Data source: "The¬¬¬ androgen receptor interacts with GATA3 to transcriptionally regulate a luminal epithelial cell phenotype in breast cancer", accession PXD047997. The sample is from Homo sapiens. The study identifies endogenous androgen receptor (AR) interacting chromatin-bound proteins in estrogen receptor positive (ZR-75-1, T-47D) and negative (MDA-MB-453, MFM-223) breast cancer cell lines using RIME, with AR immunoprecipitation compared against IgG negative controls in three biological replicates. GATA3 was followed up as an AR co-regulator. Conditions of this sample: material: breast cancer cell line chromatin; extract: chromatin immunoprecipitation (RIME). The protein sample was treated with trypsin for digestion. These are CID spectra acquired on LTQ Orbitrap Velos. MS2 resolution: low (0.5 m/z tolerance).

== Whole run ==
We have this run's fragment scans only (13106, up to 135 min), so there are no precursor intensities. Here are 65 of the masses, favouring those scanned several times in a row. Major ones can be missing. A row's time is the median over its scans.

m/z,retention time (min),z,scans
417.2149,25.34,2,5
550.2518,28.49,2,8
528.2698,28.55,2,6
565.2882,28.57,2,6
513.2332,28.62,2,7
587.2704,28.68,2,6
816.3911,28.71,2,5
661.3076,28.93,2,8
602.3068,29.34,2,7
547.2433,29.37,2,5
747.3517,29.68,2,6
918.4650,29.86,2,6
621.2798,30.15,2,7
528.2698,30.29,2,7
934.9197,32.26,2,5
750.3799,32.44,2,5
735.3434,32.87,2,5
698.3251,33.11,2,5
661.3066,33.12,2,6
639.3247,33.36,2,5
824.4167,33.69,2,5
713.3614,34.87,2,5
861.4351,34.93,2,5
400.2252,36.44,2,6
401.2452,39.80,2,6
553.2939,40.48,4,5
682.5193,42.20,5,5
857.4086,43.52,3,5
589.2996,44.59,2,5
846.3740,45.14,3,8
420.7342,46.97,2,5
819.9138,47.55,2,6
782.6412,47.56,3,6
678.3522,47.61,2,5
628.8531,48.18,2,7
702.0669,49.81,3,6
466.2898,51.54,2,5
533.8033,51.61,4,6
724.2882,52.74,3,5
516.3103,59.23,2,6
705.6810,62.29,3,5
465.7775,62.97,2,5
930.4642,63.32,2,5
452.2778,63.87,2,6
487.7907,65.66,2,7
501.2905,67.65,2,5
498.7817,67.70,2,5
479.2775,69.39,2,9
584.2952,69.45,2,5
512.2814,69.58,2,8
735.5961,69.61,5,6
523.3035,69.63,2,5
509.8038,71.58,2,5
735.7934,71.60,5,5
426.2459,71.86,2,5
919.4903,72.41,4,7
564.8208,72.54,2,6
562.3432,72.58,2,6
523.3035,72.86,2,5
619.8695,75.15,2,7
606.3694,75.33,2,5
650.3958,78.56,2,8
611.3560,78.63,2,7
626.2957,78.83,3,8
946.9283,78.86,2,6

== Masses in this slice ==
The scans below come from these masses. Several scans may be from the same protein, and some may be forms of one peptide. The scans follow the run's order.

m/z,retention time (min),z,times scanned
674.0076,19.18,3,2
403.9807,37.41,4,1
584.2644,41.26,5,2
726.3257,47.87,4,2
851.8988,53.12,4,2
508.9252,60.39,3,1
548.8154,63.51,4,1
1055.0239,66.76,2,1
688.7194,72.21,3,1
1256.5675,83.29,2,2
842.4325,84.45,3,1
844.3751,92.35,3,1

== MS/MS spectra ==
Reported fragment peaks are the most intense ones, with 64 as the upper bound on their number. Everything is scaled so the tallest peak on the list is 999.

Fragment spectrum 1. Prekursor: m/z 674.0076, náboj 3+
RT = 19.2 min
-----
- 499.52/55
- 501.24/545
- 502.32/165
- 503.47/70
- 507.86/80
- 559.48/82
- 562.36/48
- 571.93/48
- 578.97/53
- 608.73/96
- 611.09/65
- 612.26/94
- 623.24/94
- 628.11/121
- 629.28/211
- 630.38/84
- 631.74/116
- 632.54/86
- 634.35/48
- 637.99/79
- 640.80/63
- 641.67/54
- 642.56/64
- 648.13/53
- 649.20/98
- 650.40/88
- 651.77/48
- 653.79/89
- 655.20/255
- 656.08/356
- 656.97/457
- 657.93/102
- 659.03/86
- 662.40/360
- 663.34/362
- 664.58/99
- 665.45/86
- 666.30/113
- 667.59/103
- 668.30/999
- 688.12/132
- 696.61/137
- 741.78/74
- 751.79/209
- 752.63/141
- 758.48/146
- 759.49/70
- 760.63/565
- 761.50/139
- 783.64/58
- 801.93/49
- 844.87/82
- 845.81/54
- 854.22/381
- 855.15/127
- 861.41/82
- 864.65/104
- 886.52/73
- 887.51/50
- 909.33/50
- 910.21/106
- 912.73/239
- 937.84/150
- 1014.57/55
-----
Fragment ions: 501.24 is y4 | 629.28 is y5 +Q | 758.48 is y6 +E | 886.52 is y7 +Q | 1014.57 is y8 +Q | 507.86 is y8++ | 571.93 is y9++ +Q | 854.22 is y14++ | 696.61 is b12++ | 760.63 is b13++ +Q | 612.26 is y5-NH3 or y15+++ | 631.74 is b11++ or y16+++ | 668.30 is precursor-H2O+++ | 502.32 is y4 M+1 | 630.38 is y5 M+1 | 759.49 is y6 M+1 | 887.51 is y7 M+1
Suggested sequence: QGQPKPELQQQEQPEQK
Estimated probability: 99%
From: Zinc finger homeobox protein 3 (ZFHX3, Q15911)

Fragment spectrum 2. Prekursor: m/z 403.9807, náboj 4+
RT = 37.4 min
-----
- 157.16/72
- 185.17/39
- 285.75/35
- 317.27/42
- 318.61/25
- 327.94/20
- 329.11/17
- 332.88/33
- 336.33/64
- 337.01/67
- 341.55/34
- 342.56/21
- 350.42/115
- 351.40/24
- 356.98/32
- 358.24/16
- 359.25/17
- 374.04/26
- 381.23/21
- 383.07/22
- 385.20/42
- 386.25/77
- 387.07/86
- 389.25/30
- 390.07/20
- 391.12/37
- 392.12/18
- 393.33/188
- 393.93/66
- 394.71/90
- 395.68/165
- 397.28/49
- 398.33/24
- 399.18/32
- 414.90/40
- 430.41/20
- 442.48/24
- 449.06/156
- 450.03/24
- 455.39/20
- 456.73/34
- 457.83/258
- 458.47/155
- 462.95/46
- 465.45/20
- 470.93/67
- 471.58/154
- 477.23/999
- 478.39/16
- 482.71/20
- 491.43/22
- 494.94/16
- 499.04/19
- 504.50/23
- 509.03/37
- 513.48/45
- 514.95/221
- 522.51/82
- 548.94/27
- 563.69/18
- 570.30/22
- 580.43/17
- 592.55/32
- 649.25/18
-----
Fragment ions: 393.33 is b7++ | 471.58 is b8++ +R | 395.68 is y10+++ or b10+++
Suggested sequence: EGNQKVERLEVALK
Estimated probability: 90%
From: Optineurin (OPTN, Q96CV9)

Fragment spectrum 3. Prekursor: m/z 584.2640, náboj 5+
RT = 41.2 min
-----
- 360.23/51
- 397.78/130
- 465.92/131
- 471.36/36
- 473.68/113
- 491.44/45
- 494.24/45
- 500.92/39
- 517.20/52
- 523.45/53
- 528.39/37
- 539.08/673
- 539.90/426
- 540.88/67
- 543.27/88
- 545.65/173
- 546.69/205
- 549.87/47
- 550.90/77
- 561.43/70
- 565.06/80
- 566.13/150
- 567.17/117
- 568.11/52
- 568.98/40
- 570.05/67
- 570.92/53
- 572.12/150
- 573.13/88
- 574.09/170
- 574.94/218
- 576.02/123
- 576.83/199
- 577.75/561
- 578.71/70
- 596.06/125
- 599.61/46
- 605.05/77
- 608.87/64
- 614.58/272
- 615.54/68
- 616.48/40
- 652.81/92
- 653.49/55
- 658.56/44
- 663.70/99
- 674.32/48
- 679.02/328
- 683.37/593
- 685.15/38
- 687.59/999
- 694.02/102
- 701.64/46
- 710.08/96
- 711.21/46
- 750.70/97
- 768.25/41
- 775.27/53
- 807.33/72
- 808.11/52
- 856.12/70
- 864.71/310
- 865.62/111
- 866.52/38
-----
Fragment ions: 465.92 is y8++ | 596.06 is y10++ +LM(ox) | 652.81 is y11++ +N | 710.08 is y12++ +N | 473.68 is y12+++ | 694.02 is b12++ | 864.71 is b15++ +INN | 614.58 is b16+++ +L | 576.83 is b10++ or b15+++ | 750.70 is b13++ or b20+++
Suggested sequence: GDPHYSFNHPFSINNLM(ox)SSSEQQHK
Estimated probability: 85%
From: Hepatocyte nuclear factor 3-alpha (FOXA1, P55317)

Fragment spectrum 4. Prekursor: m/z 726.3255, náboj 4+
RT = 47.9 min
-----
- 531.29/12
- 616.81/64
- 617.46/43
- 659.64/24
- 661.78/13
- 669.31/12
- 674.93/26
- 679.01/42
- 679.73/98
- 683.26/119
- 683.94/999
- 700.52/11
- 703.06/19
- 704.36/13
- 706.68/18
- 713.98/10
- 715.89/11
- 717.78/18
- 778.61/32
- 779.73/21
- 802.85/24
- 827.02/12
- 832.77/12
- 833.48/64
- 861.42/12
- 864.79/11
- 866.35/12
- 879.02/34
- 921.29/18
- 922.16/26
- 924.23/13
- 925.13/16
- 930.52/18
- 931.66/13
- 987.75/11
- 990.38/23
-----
Fragment ions: 616.81 is y16+++ | 778.61 is y20+++
Suggested sequence: GDPHYSFNHPFSINN(deam)LMSSSEQQHK
Estimated probability: 10%
Alternatives: GDPHYSFNHPFSIN(deam)NLMSSSEQQHK (10%); GDPHYSFN(deam)HPFSINNLMSSSEQQHK (10%)
Same sequence; the site is what is uncertain.
From: Hepatocyte nuclear factor 3-alpha (FOXA1, P55317), if the peptide is right

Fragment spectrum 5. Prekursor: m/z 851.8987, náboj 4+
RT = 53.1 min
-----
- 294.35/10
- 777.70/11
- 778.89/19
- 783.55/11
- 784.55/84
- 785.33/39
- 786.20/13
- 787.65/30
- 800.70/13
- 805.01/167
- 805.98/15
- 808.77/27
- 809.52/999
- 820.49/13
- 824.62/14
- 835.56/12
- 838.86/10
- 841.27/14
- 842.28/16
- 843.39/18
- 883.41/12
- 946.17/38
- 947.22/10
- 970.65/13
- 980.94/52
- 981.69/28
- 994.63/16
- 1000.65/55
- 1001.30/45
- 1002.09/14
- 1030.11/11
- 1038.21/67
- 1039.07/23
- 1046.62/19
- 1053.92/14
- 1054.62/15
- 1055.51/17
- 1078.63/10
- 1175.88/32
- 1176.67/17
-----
Fragment ions: 787.65 is y6 | 1175.88 is y20++ | 784.55 is y20+++ | 946.17 is y24+++
Suggested sequence: GDPHYSFNHPFSINNLMSSSEQQHKLDFK
Estimated probability: 90%
From: Hepatocyte nuclear factor 3-alpha (FOXA1, P55317)

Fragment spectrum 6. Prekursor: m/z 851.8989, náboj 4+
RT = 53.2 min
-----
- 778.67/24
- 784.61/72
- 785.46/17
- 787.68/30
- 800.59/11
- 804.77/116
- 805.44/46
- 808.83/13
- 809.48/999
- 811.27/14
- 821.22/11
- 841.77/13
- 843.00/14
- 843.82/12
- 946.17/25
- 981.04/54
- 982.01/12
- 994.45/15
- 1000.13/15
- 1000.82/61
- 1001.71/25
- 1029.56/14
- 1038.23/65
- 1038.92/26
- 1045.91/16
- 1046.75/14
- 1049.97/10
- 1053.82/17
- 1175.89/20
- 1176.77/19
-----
Fragment ions: 1175.89 is y20++
Suggested sequence: GDPHYSFNHPFSINNLMSSSEQQHKLDFK
Estimated probability: 90%
From: Hepatocyte nuclear factor 3-alpha (FOXA1, P55317)

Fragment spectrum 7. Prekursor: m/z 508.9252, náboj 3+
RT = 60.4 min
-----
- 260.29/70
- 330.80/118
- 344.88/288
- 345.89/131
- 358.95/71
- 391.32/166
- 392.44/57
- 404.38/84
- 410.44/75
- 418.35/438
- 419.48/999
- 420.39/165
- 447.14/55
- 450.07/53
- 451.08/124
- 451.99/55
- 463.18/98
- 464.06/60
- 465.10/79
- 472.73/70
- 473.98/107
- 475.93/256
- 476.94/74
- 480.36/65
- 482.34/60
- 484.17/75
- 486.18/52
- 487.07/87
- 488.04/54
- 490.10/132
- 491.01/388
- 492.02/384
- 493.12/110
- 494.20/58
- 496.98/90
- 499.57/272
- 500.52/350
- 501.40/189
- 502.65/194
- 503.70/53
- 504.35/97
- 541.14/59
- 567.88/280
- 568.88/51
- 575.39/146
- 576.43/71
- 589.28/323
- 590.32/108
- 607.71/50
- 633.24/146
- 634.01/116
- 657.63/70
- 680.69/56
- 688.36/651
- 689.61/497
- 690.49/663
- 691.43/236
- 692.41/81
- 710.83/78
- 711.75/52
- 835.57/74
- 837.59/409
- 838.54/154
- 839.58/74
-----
Fragment ions: 260.29 is y2 +LK | 391.32 is y3 +M | 504.35 is y4 +L | 575.39 is y5 +A | 690.49 is y6 +D | 837.59 is y7 +F | 419.48 is y7++ | 589.28 is b5 | 688.36 is b6 +V | 344.88 is b6++ | 835.57 is b7 +F | 418.35 is b7++ | 475.93 is b8++ +D | 567.88 is b10++ +AL | 633.24 is b11++ +M | 392.44 is y3 M+1 | 576.43 is y5 M+1 | 590.32 is b5 M+1 | 691.43 is y6 M+1 | 838.54 is y7 M+1
Suggested sequence: KETDDVFDALMLK
Estimated probability: 99%
From: Grainyhead-like protein 2 homolog (GRHL2, Q6ISB3)

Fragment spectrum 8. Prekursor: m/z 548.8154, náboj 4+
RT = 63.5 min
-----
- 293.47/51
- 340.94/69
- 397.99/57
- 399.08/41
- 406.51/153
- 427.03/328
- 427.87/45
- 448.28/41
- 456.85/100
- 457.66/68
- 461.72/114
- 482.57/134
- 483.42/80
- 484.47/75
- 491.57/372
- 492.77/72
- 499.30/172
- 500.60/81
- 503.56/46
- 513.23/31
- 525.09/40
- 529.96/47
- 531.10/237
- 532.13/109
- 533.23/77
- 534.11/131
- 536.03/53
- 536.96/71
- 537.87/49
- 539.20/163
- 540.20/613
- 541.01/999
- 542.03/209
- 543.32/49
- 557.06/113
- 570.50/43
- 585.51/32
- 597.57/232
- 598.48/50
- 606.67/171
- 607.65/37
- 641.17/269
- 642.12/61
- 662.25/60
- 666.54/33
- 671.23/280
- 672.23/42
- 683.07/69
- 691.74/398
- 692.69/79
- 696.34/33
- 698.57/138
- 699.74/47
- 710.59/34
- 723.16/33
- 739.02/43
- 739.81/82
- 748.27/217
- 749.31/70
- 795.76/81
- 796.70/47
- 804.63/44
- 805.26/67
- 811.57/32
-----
Fragment ions: 666.54 is y6 | 427.03 is y8++ +GE | 541.01 is y10++ +VE | 641.17 is y12++ +SL | 691.74 is y13++ +T | 748.27 is y14++ +L | 499.30 is y14+++ | 698.57 is b7 | 811.57 is b8 +L | 406.51 is b8++ | 456.85 is b9++ +T | 500.60 is b10++ +S | 557.06 is b11++ +L | 606.67 is b12++ +V | 671.23 is b13++ +E | 491.57 is b10-H2O++ or y9++ | 597.57 is y11++ or b12-H2O++ | 699.74 is b7 M+1
Suggested sequence: KAANVTLLTSLVEGEAVHLAR
Estimated probability: 99%
From: Transcription factor AP-2-alpha (TFAP2A, P05549) (or a close relative)

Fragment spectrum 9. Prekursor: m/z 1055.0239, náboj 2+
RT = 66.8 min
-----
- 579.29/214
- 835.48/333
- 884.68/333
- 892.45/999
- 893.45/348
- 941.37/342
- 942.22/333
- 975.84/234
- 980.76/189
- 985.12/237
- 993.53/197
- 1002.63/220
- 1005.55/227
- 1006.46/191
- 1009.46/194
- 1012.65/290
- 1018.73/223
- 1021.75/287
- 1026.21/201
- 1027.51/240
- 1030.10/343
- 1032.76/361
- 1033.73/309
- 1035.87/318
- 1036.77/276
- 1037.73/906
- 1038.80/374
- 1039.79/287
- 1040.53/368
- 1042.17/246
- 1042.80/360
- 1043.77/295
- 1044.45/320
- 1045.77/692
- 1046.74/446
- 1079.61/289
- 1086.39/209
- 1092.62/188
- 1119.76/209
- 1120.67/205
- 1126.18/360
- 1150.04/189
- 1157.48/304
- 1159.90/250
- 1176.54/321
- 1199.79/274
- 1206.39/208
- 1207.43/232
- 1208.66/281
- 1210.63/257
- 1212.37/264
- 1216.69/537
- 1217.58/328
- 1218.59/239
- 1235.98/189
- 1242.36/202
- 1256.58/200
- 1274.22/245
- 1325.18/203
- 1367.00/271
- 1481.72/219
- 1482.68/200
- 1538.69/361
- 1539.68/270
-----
Fragment ions: 579.29 is y5 | 1079.61 is y10 | 1208.66 is y11 +E | 1481.72 is y14 +N(deam)GT | 1538.69 is y15 +G | 941.37 is y18++ +ITE | 1045.77 is precursor-H2O++ | 1482.68 is y14 M+1 | 1539.68 is y15 M+1
Suggested sequence: NIITEGN(deam)GTESLNSVITSMK
Estimated probability: 70%
Alternatives: FGLLDQDLSNIGPAYDNQK via the M+1 peak (5%)
Different peptides fit this precursor.
From: Remodeling and spacing factor 1 (RSF1, Q96T23), if the peptide is right

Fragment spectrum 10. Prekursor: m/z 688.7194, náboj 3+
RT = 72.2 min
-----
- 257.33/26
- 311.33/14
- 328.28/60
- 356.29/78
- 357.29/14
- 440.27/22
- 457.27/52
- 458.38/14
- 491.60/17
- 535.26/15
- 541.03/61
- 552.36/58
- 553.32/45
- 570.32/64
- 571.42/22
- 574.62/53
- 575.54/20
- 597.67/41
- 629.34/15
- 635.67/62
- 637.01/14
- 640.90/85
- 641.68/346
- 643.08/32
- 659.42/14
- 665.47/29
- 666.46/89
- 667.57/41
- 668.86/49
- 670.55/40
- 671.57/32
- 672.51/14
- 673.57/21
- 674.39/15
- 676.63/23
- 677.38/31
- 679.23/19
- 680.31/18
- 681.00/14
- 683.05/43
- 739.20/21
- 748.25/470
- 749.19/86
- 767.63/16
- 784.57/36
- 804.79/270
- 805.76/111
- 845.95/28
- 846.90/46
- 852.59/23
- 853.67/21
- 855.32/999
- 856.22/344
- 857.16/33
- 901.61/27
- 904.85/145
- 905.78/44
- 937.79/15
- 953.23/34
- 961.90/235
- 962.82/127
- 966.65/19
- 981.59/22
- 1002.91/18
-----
Against scan 8, this peptide measures about 128.10 Da lighter. The peaks in common include that scan's y6, y10++, y12++ and y14++. Shifted by that mass: scan 8's b7 to 570.32 (b6 here).
Fragment ions: 666.46 is y6 | 852.59 is y8 +GE | 981.59 is y9 +E | 541.03 is y10++ +V | 640.90 is y12++ +SL | 748.25 is y14++ +LT | 804.79 is y15++ +L | 855.32 is y16++ +T | 904.85 is y17++ +V | 961.90 is y18++ +N | 641.68 is y18+++ | 356.29 is b4 | 457.27 is b5 +T | 570.32 is b6 +L | 784.57 is b8 +LT | 440.27 is b5-NH3 | 552.36 is b6-H2O | 665.47 is b7-H2O | 357.29 is b4 M+1 | 458.38 is b5 M+1 | 571.42 is b6 M+1 | 667.57 is y6 M+1
Suggested sequence: AANVTLLTSLVEGEAVHLAR
Estimated probability: 99%
From: Transcription factor AP-2-alpha (TFAP2A, P05549) (or a close relative)

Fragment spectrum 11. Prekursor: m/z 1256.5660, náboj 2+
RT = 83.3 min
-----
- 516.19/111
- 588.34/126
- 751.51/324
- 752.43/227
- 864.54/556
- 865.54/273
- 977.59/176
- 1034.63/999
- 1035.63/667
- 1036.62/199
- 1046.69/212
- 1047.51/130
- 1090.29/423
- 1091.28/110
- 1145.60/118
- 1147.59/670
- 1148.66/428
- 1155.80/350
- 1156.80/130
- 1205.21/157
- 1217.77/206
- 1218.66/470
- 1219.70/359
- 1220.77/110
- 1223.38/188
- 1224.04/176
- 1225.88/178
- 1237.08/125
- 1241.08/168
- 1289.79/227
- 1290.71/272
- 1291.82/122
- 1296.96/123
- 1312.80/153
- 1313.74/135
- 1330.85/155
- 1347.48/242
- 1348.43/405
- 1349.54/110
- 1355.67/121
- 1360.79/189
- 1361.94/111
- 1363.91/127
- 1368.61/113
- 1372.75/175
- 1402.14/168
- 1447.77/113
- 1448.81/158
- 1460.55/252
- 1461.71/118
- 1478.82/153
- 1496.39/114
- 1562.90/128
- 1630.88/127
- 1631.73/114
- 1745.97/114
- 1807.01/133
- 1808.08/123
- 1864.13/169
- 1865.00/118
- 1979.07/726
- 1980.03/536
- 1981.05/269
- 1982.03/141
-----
Fragment ions: 588.34 is y4 | 751.51 is y5 +Y | 864.54 is y6 +L | 977.59 is y7 +L | 1034.63 is y8 +G | 1147.59 is y9 +L | 1218.66 is y10 +A | 1289.79 is y11 +A | 1360.79 is y12 +A | 1447.77 is y13 +S | 1562.90 is y14 +D | 1807.01 is y16 +DE | 1864.13 is y17 +G | 1979.07 is y18 +N(deam) | 1046.69 is y19++ +I | 1090.29 is y20++ +S | 1155.80 is y21++ +M | 1223.38 is b12 | 1478.82 is b15 +AAL | 516.19 is b5-H2O | 1347.48 is b14-H2O | 1460.55 is b15-H2O | 1630.88 is b17-H2O | 865.54 is y6 M+1 | 1035.63 is y8 M+1 | 1148.66 is y9 M+1 | 1219.70 is y10 M+1 | 1361.94 is y12 M+1 | 1631.73 is b17-H2O M+1 | 1808.08 is y16 M+1 | 1865.00 is y17 M+1 | 1980.03 is y18 M+1
Suggested sequence: AMMSIN(deam)GDEDSAAALGLLYDYYK
Estimated probability: 95%
From: Grainyhead-like protein 2 homolog (GRHL2, Q6ISB3) (or a close relative)

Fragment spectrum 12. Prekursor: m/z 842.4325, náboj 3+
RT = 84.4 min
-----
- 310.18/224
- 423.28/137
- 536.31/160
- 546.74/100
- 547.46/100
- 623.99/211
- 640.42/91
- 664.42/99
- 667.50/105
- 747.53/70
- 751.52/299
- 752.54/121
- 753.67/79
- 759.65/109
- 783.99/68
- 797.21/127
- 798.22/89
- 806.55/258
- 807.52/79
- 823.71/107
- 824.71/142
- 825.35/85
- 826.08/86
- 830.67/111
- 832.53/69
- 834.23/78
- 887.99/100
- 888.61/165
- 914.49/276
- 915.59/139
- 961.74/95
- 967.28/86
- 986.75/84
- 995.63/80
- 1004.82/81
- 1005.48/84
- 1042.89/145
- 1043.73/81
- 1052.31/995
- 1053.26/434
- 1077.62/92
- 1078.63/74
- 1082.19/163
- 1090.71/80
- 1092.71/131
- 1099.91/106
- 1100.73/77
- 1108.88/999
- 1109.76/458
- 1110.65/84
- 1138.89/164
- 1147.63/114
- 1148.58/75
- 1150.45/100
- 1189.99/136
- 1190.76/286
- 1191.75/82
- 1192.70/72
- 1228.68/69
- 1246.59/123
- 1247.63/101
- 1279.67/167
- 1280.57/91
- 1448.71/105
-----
Fragment ions: 310.18 is y2 +YK | 423.28 is y3 +I | 536.31 is y4 +L | 664.42 is y5 +Q | 751.52 is y6 +S | 914.49 is y7 +Y | 1077.62 is y8 +Y | 1279.67 is y10 +SD | 640.42 is y10++ | 1150.45 is y21++ | 747.53 is b8 | 1090.71 is b11 +TLE | 1147.63 is b12 +G | 1246.59 is b13 +V | 623.99 is b13++ | 667.50 is b14++ +S | 1448.71 is b15 +D | 806.55 is b16++ +Y | 887.99 is b17++ +Y | 995.63 is b19++ +SQ | 1052.31 is b20++ +L | 1108.88 is b21++ +I | 1189.99 is b22++ +Y | 1228.68 is b13-H2O | 752.54 is y6 M+1 | 915.59 is y7 M+1 | 1078.63 is y8 M+1 | 1148.58 is b12 M+1 | 1247.63 is b13 M+1 | 1280.57 is y10 M+1
Suggested sequence: LLGTFGSATLEGVSDYYSQLIYK
Estimated probability: 99%
From: Isoform 2 of Histone-lysine N-methyltransferase 2C (KMT2C, Q8NEZ4-2)

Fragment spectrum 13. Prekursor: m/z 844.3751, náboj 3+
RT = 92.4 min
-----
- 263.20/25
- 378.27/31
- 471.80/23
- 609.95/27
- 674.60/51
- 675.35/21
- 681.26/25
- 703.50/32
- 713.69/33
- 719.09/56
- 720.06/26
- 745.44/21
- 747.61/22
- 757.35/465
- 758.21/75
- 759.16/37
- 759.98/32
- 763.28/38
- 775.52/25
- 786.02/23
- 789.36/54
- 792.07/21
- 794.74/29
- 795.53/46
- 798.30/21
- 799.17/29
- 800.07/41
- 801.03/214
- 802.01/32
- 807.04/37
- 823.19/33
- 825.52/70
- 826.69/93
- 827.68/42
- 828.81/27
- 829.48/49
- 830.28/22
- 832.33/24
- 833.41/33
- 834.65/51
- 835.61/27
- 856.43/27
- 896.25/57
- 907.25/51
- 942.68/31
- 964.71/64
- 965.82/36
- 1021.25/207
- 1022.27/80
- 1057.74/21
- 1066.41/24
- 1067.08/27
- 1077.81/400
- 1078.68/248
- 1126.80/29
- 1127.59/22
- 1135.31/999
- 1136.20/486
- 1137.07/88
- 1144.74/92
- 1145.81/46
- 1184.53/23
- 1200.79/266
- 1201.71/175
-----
Fragment ions: 263.20 is y2 +MI | 378.27 is y3 +D | 1184.53 is y11 | 609.95 is b12++ | 800.07 is b16++ | 1021.25 is b20++ | 1077.81 is b21++ +L | 1135.31 is b22++ +D | 1200.79 is b23++ +M
Suggested sequence: DKPSGDTAAVFEEGGDVDDLLDMI + a sodium ion in place of a proton (+21.982 Da) (site open)
Estimated probability: 90%
From: X-ray repair cross-complementing protein 5 (XRCC5, P13010)

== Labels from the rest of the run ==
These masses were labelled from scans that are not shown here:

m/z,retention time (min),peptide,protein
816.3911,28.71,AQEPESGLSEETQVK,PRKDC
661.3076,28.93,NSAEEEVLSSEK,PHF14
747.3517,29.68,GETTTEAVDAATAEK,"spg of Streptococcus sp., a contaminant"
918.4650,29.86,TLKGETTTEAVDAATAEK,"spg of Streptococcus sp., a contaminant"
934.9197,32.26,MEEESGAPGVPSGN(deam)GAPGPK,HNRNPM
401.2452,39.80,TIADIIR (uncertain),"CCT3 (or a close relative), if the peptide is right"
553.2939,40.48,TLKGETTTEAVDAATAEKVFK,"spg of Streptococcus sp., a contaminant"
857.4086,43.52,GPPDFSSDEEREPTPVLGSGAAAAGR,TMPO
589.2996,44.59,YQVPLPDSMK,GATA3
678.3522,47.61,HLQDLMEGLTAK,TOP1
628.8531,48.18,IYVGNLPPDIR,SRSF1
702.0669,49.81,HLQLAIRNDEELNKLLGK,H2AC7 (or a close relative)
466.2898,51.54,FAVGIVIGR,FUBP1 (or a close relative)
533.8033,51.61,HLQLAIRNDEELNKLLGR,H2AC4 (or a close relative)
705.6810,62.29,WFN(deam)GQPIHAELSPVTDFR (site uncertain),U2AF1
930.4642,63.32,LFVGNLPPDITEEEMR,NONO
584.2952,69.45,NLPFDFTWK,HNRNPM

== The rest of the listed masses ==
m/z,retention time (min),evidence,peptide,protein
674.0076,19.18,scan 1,QGQPKPELQQQEQPEQK,ZFHX3
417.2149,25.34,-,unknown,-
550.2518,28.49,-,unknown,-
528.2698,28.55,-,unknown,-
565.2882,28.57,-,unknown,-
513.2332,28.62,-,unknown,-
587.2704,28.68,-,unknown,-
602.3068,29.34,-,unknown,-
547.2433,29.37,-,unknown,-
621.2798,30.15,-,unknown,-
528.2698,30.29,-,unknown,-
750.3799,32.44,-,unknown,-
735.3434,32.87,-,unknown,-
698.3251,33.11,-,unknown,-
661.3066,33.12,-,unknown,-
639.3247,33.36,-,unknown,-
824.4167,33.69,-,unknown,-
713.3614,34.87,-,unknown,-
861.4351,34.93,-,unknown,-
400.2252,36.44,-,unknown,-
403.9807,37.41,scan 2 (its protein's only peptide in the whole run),EGNQKVERLEVALK,OPTN (rests on one peptide)
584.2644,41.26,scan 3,GDPHYSFNHPFSINNLM(ox)SSSEQQHK,FOXA1
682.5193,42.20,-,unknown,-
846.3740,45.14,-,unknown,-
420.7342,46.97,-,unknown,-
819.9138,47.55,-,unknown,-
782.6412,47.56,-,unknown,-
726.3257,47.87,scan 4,GDPHYSFNHPFSINN(deam)LMSSSEQQHK (only a guess),"FOXA1, if the peptide is right"
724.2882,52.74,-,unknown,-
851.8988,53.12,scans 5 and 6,GDPHYSFNHPFSINNLMSSSEQQHKLDFK,FOXA1
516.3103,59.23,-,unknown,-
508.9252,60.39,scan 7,KETDDVFDALMLK,GRHL2
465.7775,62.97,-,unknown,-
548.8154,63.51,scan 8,KAANVTLLTSLVEGEAVHLAR,TFAP2A (or a close relative)
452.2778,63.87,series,"probably a PEG-type polymer or detergent, in a series with steps of C2H4O",-
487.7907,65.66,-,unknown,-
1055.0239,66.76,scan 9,NIITEGN(deam)GTESLNSVITSMK (uncertain),"RSF1, if the peptide is right"
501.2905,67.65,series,"probably a PEG-type polymer or detergent, in a series with steps of C2H4O",-
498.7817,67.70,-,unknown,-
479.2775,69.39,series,"probably a PEG-type polymer or detergent, in a series with steps of C2H4O",-
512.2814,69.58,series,"probably a PEG-type polymer or detergent, in a series with steps of C2H4O",-
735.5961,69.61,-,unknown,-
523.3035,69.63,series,"probably a PEG-type polymer or detergent, in a series with steps of C2H4O",-
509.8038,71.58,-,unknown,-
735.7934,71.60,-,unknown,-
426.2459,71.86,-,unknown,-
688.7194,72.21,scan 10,AANVTLLTSLVEGEAVHLAR,TFAP2A (or a close relative)
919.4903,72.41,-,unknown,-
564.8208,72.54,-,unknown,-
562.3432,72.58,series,"probably a PEG-type polymer or detergent, in a series with steps of C2H4O",-
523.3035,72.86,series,"probably a PEG-type polymer or detergent, in a series with steps of C2H4O",-
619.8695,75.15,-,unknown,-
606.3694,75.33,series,"probably a PEG-type polymer or detergent, in a series with steps of C2H4O",-
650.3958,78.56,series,"probably a PEG-type polymer or detergent, in a series with steps of C2H4O",-
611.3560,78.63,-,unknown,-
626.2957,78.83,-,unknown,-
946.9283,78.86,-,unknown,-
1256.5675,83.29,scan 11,AMMSIN(deam)GDEDSAAALGLLYDYYK,GRHL2 (or a close relative)
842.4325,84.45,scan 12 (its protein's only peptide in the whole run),LLGTFGSATLEGVSDYYSQLIYK,KMT2C (rests on one peptide)
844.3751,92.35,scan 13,DKPSGDTAAVFEEGGDVDDLLDMI with a sodium ion in place of a proton (+21.982 Da); the site is not settled,XRCC5

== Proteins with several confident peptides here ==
- Scans 3, 5 and 6: 2 peptides of Hepatocyte nuclear factor 3-alpha (FOXA1, P55317). These scans cover residues 390-418 of its 472 residues. Scan 4 may belong here too.
- Scans 7 and 11: 2 peptides of Grainyhead-like protein 2 homolog (GRHL2, Q6ISB3). These scans cover residues 50-72 and 544-556 of its 625 residues. 1 of the peptides could also come from a close relative.
- Scans 8 and 10: 2 peptides of Transcription factor AP-2-alpha (TFAP2A, P05549). These scans cover residues 282-302 of its 437 residues. Each could also come from a close relative.